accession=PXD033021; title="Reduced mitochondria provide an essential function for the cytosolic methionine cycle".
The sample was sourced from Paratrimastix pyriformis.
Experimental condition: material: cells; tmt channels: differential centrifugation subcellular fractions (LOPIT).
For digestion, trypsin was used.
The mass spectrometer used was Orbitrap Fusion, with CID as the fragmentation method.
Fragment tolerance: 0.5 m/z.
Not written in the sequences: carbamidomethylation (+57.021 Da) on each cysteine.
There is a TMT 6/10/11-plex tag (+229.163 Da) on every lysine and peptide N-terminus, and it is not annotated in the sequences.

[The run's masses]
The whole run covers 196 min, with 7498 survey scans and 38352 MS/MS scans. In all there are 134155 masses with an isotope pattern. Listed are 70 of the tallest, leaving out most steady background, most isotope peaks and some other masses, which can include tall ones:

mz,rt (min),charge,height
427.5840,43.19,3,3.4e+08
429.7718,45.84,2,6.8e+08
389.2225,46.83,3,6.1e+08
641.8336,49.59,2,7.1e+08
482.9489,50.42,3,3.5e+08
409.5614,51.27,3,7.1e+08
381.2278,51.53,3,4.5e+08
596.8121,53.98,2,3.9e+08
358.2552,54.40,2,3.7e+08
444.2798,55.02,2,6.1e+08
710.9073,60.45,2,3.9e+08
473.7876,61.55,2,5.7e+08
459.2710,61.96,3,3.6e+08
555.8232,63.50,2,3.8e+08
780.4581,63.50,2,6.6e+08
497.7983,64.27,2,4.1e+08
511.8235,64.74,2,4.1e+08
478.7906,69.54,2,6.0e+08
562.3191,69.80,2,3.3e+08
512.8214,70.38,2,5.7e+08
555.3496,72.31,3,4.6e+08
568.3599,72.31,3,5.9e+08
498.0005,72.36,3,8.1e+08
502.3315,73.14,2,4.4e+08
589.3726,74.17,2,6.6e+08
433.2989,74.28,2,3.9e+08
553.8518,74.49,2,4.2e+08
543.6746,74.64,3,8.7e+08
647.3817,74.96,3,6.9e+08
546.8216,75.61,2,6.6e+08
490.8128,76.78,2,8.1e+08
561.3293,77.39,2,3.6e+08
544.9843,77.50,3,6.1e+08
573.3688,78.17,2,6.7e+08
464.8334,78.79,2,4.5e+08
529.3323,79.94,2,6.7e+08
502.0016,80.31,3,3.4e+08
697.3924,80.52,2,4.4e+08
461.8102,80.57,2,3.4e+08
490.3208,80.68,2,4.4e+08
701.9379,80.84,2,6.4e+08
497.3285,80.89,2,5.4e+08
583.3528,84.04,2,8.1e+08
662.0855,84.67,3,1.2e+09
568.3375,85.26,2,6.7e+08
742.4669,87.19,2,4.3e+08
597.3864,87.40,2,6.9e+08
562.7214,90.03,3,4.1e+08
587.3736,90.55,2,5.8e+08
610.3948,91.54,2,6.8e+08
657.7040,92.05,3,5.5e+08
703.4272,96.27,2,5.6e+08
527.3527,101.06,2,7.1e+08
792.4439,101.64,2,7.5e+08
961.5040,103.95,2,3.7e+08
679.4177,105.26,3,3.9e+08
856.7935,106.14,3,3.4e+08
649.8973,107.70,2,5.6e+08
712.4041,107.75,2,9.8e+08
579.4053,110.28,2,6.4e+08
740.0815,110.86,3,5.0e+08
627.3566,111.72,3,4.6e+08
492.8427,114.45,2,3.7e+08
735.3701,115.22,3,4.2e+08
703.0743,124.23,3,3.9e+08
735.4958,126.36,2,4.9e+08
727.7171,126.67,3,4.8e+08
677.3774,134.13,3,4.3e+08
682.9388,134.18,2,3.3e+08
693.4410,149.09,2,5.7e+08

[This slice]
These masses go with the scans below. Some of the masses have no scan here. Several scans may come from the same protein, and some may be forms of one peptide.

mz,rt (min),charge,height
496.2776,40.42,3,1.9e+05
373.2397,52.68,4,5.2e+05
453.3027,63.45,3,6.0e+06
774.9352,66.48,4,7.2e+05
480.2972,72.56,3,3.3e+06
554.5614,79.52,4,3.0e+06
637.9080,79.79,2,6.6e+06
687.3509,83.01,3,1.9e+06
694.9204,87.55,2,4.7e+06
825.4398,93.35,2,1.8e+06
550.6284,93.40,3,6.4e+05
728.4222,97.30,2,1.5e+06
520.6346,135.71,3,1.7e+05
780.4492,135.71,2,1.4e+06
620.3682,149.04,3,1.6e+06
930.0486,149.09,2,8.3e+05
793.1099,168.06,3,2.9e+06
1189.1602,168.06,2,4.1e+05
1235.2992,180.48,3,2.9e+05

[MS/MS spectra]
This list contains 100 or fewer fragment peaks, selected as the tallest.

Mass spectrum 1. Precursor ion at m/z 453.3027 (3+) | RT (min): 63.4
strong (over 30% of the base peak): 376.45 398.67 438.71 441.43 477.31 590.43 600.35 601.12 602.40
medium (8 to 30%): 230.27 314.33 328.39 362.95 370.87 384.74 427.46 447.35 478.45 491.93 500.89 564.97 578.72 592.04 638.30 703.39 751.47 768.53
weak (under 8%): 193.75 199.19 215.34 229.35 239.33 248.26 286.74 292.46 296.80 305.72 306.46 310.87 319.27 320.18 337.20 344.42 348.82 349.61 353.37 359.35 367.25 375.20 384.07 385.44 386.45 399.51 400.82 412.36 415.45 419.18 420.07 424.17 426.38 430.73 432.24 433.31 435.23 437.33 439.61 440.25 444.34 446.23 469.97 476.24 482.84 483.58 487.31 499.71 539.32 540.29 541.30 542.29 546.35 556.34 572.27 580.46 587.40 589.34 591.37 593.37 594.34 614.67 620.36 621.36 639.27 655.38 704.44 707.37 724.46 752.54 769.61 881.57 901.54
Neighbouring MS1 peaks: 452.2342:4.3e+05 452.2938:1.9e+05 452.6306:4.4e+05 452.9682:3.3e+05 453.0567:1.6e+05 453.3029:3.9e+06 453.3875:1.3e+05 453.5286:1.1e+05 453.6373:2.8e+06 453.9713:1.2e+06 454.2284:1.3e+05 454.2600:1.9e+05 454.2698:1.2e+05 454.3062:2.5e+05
First choice: RAPTLITK, 0.98
Ion assignments: 376.45 y1 | 477.31 y2 | 590.43 y3 | 703.39 y4 | 901.54 y6 | 655.38 b4 | 328.39 b4²⁺ | 768.53 b5 | 384.74 b5²⁺ | 881.57 b6 | 441.43 b6²⁺ | 491.93 b7²⁺ | 447.35 precursor-H2O³⁺ | 478.45 y2 13C | 591.37 y3 13C | 704.44 y4 13C | 769.61 b5 13C

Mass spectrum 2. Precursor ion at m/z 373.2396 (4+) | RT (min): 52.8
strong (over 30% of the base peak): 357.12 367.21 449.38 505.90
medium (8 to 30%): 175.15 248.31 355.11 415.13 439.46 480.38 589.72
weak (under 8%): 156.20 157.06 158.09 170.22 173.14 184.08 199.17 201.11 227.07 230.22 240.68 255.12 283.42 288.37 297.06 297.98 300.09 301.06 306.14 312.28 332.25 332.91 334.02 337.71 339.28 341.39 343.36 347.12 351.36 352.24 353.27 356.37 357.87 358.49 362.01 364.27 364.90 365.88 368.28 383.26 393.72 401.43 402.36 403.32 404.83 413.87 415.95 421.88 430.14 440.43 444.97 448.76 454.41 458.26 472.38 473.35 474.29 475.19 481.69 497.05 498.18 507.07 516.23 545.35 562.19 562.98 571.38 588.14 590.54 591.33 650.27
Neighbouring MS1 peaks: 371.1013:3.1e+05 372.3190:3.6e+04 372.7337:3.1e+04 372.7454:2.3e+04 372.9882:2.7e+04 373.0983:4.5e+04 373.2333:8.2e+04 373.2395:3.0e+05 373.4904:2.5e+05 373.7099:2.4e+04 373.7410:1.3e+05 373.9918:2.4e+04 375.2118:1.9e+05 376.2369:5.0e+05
First choice: no reliable match

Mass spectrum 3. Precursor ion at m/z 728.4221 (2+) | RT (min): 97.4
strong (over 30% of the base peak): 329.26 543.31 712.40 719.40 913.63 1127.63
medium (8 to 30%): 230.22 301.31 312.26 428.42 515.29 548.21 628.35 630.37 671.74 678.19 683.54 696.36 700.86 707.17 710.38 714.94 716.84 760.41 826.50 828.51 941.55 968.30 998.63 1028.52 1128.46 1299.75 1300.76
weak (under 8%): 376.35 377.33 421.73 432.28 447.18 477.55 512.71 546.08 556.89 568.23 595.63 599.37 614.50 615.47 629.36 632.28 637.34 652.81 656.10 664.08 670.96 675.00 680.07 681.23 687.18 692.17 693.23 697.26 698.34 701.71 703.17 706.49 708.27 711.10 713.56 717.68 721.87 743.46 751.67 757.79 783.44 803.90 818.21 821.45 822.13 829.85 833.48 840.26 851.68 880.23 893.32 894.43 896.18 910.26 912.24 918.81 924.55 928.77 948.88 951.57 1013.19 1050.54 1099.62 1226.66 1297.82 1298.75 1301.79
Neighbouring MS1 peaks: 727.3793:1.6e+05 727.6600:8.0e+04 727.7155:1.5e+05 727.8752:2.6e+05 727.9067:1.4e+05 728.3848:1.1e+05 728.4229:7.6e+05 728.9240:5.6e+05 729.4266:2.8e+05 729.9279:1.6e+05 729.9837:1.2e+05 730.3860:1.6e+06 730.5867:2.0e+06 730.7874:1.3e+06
First choice: VVDSVVLGEPGR, 0.99
Ion assignments: 515.29 y5 | 628.35 y6 | 826.50 y8 | 913.63 y9 | 1028.52 y10 | 1127.63 y11 | 428.42 b2 | 543.31 b3 | 630.37 b4 | 828.51 b6 | 941.55 b7 | 998.63 b8 | 312.26 y3-NH3 | 710.38 y7-NH3 | 301.31 a1 | 329.26 b1 or y3 | 719.40 precursor-H2O²⁺ | 1128.46 y11 13C

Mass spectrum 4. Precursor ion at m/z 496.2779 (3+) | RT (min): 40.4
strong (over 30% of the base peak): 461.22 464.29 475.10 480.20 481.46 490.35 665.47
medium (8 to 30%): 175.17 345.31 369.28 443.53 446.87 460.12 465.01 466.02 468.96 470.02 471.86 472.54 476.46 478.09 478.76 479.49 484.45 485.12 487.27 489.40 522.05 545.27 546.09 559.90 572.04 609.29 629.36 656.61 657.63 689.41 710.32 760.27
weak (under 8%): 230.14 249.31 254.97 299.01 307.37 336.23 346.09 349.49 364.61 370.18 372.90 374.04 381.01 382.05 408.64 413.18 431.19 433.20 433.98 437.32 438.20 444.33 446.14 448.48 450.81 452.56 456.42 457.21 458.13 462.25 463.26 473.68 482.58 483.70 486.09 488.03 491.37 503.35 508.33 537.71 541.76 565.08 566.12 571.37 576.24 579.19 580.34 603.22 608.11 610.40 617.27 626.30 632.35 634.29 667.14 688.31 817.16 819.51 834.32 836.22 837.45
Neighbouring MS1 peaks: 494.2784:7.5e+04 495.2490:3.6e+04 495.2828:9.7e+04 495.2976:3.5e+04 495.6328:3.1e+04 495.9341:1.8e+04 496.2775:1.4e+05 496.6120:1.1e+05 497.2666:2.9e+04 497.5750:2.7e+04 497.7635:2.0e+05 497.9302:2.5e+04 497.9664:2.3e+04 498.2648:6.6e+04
First choice: DVTSGATTRPPR, 0.99
Ion assignments: 175.17 y1 | 369.28 y3 | 471.86 y9²⁺ | 572.04 y11²⁺ | 345.31 b1 | 545.27 b3 | 632.35 b4 | 689.41 b5 | 760.27 b6 | 481.46 b8²⁺ | 559.90 b9²⁺ | 609.29 y5-NH3 | 490.35 precursor-H2O³⁺ | 370.18 y3 13C | 610.40 y5-NH3 13C

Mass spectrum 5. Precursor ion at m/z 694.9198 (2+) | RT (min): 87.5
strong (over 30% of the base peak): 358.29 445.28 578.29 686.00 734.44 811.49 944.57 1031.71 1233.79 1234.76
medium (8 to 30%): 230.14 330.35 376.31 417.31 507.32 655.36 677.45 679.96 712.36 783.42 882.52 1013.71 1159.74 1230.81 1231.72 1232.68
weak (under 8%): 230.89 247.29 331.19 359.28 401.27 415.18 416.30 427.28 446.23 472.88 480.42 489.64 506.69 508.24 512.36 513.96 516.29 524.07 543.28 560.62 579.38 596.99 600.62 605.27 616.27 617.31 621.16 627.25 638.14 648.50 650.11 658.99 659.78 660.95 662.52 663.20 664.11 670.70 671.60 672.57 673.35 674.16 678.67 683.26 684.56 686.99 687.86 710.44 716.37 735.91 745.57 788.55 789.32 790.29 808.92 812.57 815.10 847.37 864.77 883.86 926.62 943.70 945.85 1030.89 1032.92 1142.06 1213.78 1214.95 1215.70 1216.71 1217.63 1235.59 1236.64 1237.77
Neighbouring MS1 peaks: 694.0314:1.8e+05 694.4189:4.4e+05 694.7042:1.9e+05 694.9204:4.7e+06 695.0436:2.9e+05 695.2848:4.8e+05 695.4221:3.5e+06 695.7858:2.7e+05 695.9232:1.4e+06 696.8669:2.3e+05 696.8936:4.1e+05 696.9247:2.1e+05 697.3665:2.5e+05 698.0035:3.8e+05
First choice: QSPLGVAMK, 0.99
Ion assignments: 376.31 y1 | 507.32 y2 | 578.29 y3 | 677.45 y4 | 734.44 y5 | 944.57 y7 | 472.88 y7²⁺ | 1031.71 y8 | 516.29 y8²⁺ | 445.28 b2 | 655.36 b4 | 712.36 b5 | 811.49 b6 | 882.52 b7 | 1013.71 b8 | 926.62 y7-H2O | 427.28 b2-H2O | 330.35 a1 | 417.31 a2 | 783.42 a6 | 358.29 b1 or y1-H2O | 686.00 precursor-H2O²⁺ | 446.23 b2 13C | 508.24 y2 13C | 579.38 y3 13C | 812.57 b6 13C

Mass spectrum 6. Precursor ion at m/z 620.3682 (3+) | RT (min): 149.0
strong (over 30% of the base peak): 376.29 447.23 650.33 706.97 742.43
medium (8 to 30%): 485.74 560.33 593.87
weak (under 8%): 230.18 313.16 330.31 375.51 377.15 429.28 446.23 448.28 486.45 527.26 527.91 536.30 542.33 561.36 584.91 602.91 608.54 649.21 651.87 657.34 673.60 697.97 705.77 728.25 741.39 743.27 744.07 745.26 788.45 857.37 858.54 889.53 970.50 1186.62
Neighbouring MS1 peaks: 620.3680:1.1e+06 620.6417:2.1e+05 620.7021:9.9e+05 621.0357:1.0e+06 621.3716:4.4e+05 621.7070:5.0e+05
First choice: AQDLAEITDLLAK, 0.99
Ion assignments: 376.29 y1 | 447.23 y2 | 560.33 y3 | 673.60 y4 | 889.53 y6 | 657.34 b4 | 857.37 b6 | 970.50 b7 | 485.74 b7²⁺ | 536.30 b8²⁺ | 1186.62 b9 | 593.87 b9²⁺ | 650.33 b10²⁺ | 706.97 b11²⁺ | 742.43 b12²⁺ | 584.91 b9-H2O²⁺ | 377.15 y1 13C | 448.28 y2 13C | 561.36 y3 13C | 858.54 b6 13C

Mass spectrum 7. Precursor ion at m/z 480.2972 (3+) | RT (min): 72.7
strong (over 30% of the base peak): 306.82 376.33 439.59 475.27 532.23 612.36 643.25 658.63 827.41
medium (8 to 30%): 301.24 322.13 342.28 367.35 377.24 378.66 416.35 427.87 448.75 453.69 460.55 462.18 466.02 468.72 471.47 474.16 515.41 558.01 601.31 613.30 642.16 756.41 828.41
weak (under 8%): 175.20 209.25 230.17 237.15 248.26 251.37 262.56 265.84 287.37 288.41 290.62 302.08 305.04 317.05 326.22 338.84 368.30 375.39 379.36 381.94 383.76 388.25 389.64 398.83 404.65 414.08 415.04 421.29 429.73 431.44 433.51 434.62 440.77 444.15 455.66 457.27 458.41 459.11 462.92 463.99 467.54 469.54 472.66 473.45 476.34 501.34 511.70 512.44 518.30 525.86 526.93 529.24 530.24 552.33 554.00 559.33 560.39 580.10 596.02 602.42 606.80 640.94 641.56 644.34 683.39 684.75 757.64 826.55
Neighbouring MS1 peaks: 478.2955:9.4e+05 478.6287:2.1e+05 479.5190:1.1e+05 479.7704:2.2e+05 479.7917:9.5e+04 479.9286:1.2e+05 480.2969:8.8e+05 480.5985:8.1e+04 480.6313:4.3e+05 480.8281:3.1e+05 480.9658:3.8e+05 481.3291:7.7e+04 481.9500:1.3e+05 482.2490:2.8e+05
First choice: GELNLAHVK, 0.99
Ion assignments: 376.33 y1 | 475.27 y2 | 612.36 y3 | 306.82 y3²⁺ | 683.39 y4 | 342.28 y4²⁺ | 529.24 b3 | 643.25 b4 | 322.13 b4²⁺ | 756.41 b5 | 378.66 b5²⁺ | 827.41 b6 | 532.23 b8²⁺ | 388.25 a2 | 377.24 y1 13C | 476.34 y2 13C | 613.30 y3 13C | 644.34 b4 13C | 828.41 b6 13C

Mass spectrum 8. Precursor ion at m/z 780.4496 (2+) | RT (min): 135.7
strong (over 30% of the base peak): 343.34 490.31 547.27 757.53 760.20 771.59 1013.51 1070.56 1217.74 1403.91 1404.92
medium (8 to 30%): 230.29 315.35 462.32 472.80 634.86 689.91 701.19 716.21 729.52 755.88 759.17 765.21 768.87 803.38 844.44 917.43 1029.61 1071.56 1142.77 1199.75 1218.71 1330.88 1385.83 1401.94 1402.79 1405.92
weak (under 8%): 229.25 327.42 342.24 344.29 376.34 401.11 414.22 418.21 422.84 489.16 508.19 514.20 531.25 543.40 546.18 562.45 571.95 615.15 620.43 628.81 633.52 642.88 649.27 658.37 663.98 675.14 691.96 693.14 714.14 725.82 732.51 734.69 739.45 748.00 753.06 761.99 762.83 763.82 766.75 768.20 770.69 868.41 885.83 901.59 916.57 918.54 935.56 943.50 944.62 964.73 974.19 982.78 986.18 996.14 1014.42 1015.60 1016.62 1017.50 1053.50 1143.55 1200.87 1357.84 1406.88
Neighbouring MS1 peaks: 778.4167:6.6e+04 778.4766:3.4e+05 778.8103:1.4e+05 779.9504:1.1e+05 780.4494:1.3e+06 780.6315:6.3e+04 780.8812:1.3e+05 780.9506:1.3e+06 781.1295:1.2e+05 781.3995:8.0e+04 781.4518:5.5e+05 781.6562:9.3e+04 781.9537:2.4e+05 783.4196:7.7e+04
First choice: LFGPISGQLGWR, 0.99
Ion assignments: 418.21 y3 | 531.25 y4 | 803.38 y7 | 916.57 y8 | 1013.51 y9 | 1070.56 y10 | 1217.74 y11 | 343.34 b1 | 490.31 b2 | 547.27 b3 | 757.53 b5 | 844.44 b6 | 901.59 b7 | 1029.61 b8 | 1142.77 b9 | 1199.75 b10 | 1385.83 b11 | 401.11 y3-NH3 | 514.20 y4-NH3 | 1053.50 y10-NH3 | 739.45 b5-H2O | 315.35 a1 | 462.32 a2 | 729.52 a5 | 771.59 precursor-H2O²⁺ | 1014.42 y9 13C | 1071.56 y10 13C | 1200.87 b10 13C | 1218.71 y11 13C

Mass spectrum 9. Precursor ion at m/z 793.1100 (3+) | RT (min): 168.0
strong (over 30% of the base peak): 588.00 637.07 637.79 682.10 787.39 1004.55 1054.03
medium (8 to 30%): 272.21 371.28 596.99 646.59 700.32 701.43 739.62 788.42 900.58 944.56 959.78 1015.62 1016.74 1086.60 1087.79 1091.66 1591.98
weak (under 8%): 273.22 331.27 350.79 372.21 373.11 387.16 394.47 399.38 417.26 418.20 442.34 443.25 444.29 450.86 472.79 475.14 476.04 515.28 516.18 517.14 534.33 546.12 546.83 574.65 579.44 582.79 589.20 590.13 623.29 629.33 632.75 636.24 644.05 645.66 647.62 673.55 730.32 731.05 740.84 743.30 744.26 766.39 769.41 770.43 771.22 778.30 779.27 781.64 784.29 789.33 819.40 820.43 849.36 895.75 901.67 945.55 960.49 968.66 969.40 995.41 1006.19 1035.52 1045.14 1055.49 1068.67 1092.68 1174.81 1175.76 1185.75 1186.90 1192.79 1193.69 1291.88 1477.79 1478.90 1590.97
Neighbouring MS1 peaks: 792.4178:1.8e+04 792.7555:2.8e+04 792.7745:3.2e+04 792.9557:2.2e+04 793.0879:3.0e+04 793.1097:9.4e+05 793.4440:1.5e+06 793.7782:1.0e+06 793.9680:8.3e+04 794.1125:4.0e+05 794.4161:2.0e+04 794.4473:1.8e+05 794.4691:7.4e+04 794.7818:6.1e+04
First choice: TLANAPFFTVADLPTFAVPR, 0.99
Ion assignments: 272.21 y2 | 371.28 y3 | 442.34 y4 | 900.58 y8 | 1015.62 y9 | 1086.60 y10 | 1185.75 y11 | 331.27 b1 | 444.29 b2 | 515.28 b3 | 629.33 b4 | 700.32 b5 | 944.56 b7 | 1091.66 b8 | 1192.79 b9 | 596.99 b9²⁺ | 646.59 b10²⁺ | 682.10 b11²⁺ | 1477.79 b12 | 739.62 b12²⁺ | 1590.97 b13 | 968.66 b16²⁺ | 1054.03 b18²⁺ | 1175.76 b9-NH3 | 959.78 b16-H2O²⁺ | 372.21 y3 13C | 443.25 y4 13C | 701.43 b5 13C | 901.67 y8 13C | 945.55 b7 13C | 1016.74 y9 13C | 1087.79 y10 13C | 1092.68 b8 13C | 1478.90 b12 13C

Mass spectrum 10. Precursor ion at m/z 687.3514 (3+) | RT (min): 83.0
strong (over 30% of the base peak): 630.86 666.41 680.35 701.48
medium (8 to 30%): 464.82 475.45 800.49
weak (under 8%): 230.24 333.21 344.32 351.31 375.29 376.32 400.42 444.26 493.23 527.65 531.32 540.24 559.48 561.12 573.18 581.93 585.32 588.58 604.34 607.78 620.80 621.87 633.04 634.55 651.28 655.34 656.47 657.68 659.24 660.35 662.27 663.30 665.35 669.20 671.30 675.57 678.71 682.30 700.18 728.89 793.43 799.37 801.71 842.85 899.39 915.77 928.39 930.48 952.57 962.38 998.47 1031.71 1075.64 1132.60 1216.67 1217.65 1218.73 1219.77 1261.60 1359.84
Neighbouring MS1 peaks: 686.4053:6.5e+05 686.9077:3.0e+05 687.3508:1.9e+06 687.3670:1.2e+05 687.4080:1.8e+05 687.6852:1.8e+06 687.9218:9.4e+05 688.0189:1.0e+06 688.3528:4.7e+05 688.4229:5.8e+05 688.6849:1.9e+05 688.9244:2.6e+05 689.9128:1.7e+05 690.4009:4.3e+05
First choice: MVAMHEGCDVPEVK, 0.99
Ion assignments: 376.32 y1 | 475.45 y2 | 604.34 y3 | 701.48 y4 | 351.31 y4²⁺ | 800.49 y5 | 915.77 y6 | 1075.64 y7 | 1132.60 y8 | 700.18 y10²⁺ | 531.32 b3 | 662.27 b4 | 799.37 b5 | 400.42 b5²⁺ | 464.82 b6²⁺ | 493.23 b7²⁺ | 573.18 b8²⁺ | 630.86 b9²⁺ | 1359.84 b10 | 680.35 b10²⁺ | 793.43 b12²⁺ | 842.85 b13²⁺ | 621.87 b9-H2O²⁺ | 671.30 b10-H2O²⁺ | 663.30 b4 13C

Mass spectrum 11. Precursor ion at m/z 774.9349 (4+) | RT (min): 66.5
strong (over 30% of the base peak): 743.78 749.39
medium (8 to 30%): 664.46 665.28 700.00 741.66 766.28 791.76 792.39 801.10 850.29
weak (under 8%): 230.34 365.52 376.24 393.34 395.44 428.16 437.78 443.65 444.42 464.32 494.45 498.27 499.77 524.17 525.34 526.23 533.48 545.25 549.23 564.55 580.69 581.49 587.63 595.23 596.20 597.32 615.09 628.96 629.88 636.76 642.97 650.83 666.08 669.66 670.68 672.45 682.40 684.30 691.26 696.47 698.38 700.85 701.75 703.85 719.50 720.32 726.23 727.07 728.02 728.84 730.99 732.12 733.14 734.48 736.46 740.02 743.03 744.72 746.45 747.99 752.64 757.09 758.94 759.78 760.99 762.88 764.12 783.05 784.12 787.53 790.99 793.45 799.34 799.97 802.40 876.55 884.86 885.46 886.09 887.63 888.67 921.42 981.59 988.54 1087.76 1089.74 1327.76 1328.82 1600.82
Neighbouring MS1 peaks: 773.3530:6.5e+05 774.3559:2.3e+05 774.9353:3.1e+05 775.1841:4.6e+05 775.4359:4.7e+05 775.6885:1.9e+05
First choice: no peptide assigned

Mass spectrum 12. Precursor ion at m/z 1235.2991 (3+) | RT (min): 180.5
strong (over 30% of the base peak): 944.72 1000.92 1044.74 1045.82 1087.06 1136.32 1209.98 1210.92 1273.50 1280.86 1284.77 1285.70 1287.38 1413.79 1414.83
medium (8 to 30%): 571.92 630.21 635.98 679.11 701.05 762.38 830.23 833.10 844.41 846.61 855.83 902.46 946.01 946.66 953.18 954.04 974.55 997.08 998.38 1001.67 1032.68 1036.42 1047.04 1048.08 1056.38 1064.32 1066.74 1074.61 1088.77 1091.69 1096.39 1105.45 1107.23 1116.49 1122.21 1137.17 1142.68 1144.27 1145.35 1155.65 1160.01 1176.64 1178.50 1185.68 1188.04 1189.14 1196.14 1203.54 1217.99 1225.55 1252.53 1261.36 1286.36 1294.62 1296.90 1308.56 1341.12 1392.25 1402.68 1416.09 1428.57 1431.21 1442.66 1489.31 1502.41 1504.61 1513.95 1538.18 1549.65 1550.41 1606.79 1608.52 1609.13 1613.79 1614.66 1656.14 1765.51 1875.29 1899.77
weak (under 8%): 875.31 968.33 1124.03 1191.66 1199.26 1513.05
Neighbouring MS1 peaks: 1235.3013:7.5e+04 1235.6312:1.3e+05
First choice: THSYDPLVQFSDLATLATVEPATLMAAYYQR via the M+2 peak, 0.90
Ion assignments: 902.46 y7 | 1116.49 y9 | 1284.77 y11 | 1413.79 y12 | 1513.05 y13 | 1613.79 y14 | 1280.86 y23²⁺ | 1142.68 b8 | 571.92 b8²⁺ | 635.98 b9²⁺ | 1504.61 b11 | 953.18 b15²⁺ | 1044.74 b17²⁺ | 1145.35 b19²⁺ | 1209.98 b20²⁺ | 1136.32 b19-H2O²⁺ | 1285.70 y11 13C | 1414.83 y12 13C

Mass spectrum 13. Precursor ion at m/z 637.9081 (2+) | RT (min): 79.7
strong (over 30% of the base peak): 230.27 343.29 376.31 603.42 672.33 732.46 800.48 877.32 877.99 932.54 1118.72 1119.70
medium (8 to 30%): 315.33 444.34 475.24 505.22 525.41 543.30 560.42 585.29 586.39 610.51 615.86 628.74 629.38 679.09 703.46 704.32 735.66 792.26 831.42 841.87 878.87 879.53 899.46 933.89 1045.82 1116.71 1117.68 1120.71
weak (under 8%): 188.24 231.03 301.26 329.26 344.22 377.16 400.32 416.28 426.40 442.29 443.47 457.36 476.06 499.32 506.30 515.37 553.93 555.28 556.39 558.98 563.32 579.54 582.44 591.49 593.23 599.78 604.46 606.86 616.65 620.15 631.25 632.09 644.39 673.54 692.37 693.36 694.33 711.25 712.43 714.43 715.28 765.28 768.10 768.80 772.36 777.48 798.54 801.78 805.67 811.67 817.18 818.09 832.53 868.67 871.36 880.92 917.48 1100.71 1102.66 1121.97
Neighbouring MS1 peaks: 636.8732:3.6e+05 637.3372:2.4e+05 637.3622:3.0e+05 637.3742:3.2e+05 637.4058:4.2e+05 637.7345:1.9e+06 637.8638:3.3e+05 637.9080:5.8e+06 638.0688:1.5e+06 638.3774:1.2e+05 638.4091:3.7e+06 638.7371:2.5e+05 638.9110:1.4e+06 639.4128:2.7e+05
First choice: LTLDQVK, 0.40
Ion assignments: 376.31 y1 | 475.24 y2 | 603.42 y3 | 831.42 y5 | 932.54 y6 | 343.29 b1 | 444.34 b2 | 672.33 b4 | 800.48 b5 | 899.46 b6 | 457.36 y2-H2O | 585.29 y3-H2O | 315.33 a1 | 644.39 a4 | 628.74 precursor-H2O²⁺ | 377.16 y1 13C | 476.06 y2 13C | 604.46 y3 13C | 832.53 y5 13C

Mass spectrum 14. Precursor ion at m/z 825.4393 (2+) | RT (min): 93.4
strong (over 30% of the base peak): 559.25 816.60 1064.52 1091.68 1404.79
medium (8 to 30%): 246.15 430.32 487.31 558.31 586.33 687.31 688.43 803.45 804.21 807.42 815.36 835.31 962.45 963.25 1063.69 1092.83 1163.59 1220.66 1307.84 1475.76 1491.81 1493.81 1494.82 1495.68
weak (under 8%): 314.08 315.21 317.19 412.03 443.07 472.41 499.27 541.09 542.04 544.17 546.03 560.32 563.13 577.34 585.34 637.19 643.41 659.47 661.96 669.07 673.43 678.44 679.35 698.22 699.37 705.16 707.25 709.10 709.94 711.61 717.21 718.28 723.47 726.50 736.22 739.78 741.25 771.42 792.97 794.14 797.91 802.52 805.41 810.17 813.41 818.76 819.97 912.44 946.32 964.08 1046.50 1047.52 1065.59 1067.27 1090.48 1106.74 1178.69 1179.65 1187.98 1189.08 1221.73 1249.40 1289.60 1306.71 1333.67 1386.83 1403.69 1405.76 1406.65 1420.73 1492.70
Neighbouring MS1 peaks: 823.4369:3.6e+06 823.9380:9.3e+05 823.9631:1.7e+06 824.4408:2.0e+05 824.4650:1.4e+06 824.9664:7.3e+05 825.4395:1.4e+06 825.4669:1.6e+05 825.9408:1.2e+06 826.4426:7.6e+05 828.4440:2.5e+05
First choice: SLGVTQFEPTDAR, 0.99
Ion assignments: 246.15 y2 | 559.25 y5 | 835.31 y7 | 1064.52 y9 | 1163.59 y10 | 1220.66 y11 | 1333.67 y12 | 317.19 b1 | 430.32 b2 | 487.31 b3 | 586.33 b4 | 687.31 b5 | 815.36 b6 | 962.45 b7 | 1091.68 b8 | 1289.60 b10 | 1404.79 b11 | 1475.76 b12 | 1046.50 y9-H2O | 1047.52 y9-NH3 | 1386.83 b11-H2O | 558.31 a4 | 659.47 a5 | 1063.69 a8 | 816.60 precursor-H2O²⁺ | 560.32 y5 13C | 1065.59 y9 13C | 1092.83 b8 13C | 1221.73 y11 13C | 1405.76 b11 13C

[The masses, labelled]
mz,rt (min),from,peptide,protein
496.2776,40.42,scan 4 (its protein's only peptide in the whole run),DVTSGATTRPPR,Uncharacterized protein (A0ABQ8UBJ9) (rests on one peptide)
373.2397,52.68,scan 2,unknown,-
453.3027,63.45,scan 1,RAPTLITK,CN hydrolase domain-containing protein (A0ABQ8U9Q8)
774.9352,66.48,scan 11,unknown,-
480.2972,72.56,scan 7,GELNLAHVK,Aminopeptidase (A0ABQ8UIX4)
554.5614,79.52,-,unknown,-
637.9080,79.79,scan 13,LTLDQVK (only a guess),"Calcium/calmodulin-dependent protein kinase kinase 2 (A0ABQ8UUG0), if the peptide is right"
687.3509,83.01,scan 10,MVAMHEGCDVPEVK,Aminopeptidase (A0ABQ8UIX4)
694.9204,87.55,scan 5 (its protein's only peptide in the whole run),QSPLGVAMK,Nuclear RNA export factor (A0ABQ8UQD8) (rests on one peptide)
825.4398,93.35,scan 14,SLGVTQFEPTDAR,Aminopeptidase (A0ABQ8UIX4)
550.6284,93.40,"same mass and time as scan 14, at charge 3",SLGVTQFEPTDAR,Aminopeptidase (A0ABQ8UIX4)
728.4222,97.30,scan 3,VVDSVVLGEPGR,Histidine kinase (A0ABQ8UM18)
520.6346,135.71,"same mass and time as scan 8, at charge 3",LFGPISGQLGWR,Aminopeptidase (A0ABQ8UIX4)
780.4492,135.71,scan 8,LFGPISGQLGWR,Aminopeptidase (A0ABQ8UIX4)
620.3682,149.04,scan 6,AQDLAEITDLLAK,Histidine kinase (A0ABQ8UM18)
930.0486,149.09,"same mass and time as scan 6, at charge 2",AQDLAEITDLLAK,Histidine kinase (A0ABQ8UM18)
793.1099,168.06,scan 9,TLANAPFFTVADLPTFAVPR,CN hydrolase domain-containing protein (A0ABQ8U9Q8)
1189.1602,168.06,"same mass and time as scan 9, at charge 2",TLANAPFFTVADLPTFAVPR,CN hydrolase domain-containing protein (A0ABQ8U9Q8)
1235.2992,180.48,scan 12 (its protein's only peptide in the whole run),THSYDPLVQFSDLATLATVEPATLMAAYYQR via the M+2 peak,Transmembrane protein 231 (A0ABQ8UVF8) (rests on one peptide)

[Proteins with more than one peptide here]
- Scans 1 and 9: 2 peptides of CN hydrolase domain-containing protein (PAPYR_8887, A0ABQ8U9Q8). These scans cover residues 355-362 and 560-579 of its 615 residues.
- Scans 3 and 6: 2 peptides of Histidine kinase (PAPYR_3615, A0ABQ8UM18). These scans cover residues 341-353 and 799-810 of its 1220 residues.
- Scans 7, 8, 10 and 14: 4 peptides of Aminopeptidase (PAPYR_6119, A0ABQ8UIX4). These scans cover residues 141-153, 716-724, 765-776 and 843-856 of its 973 residues.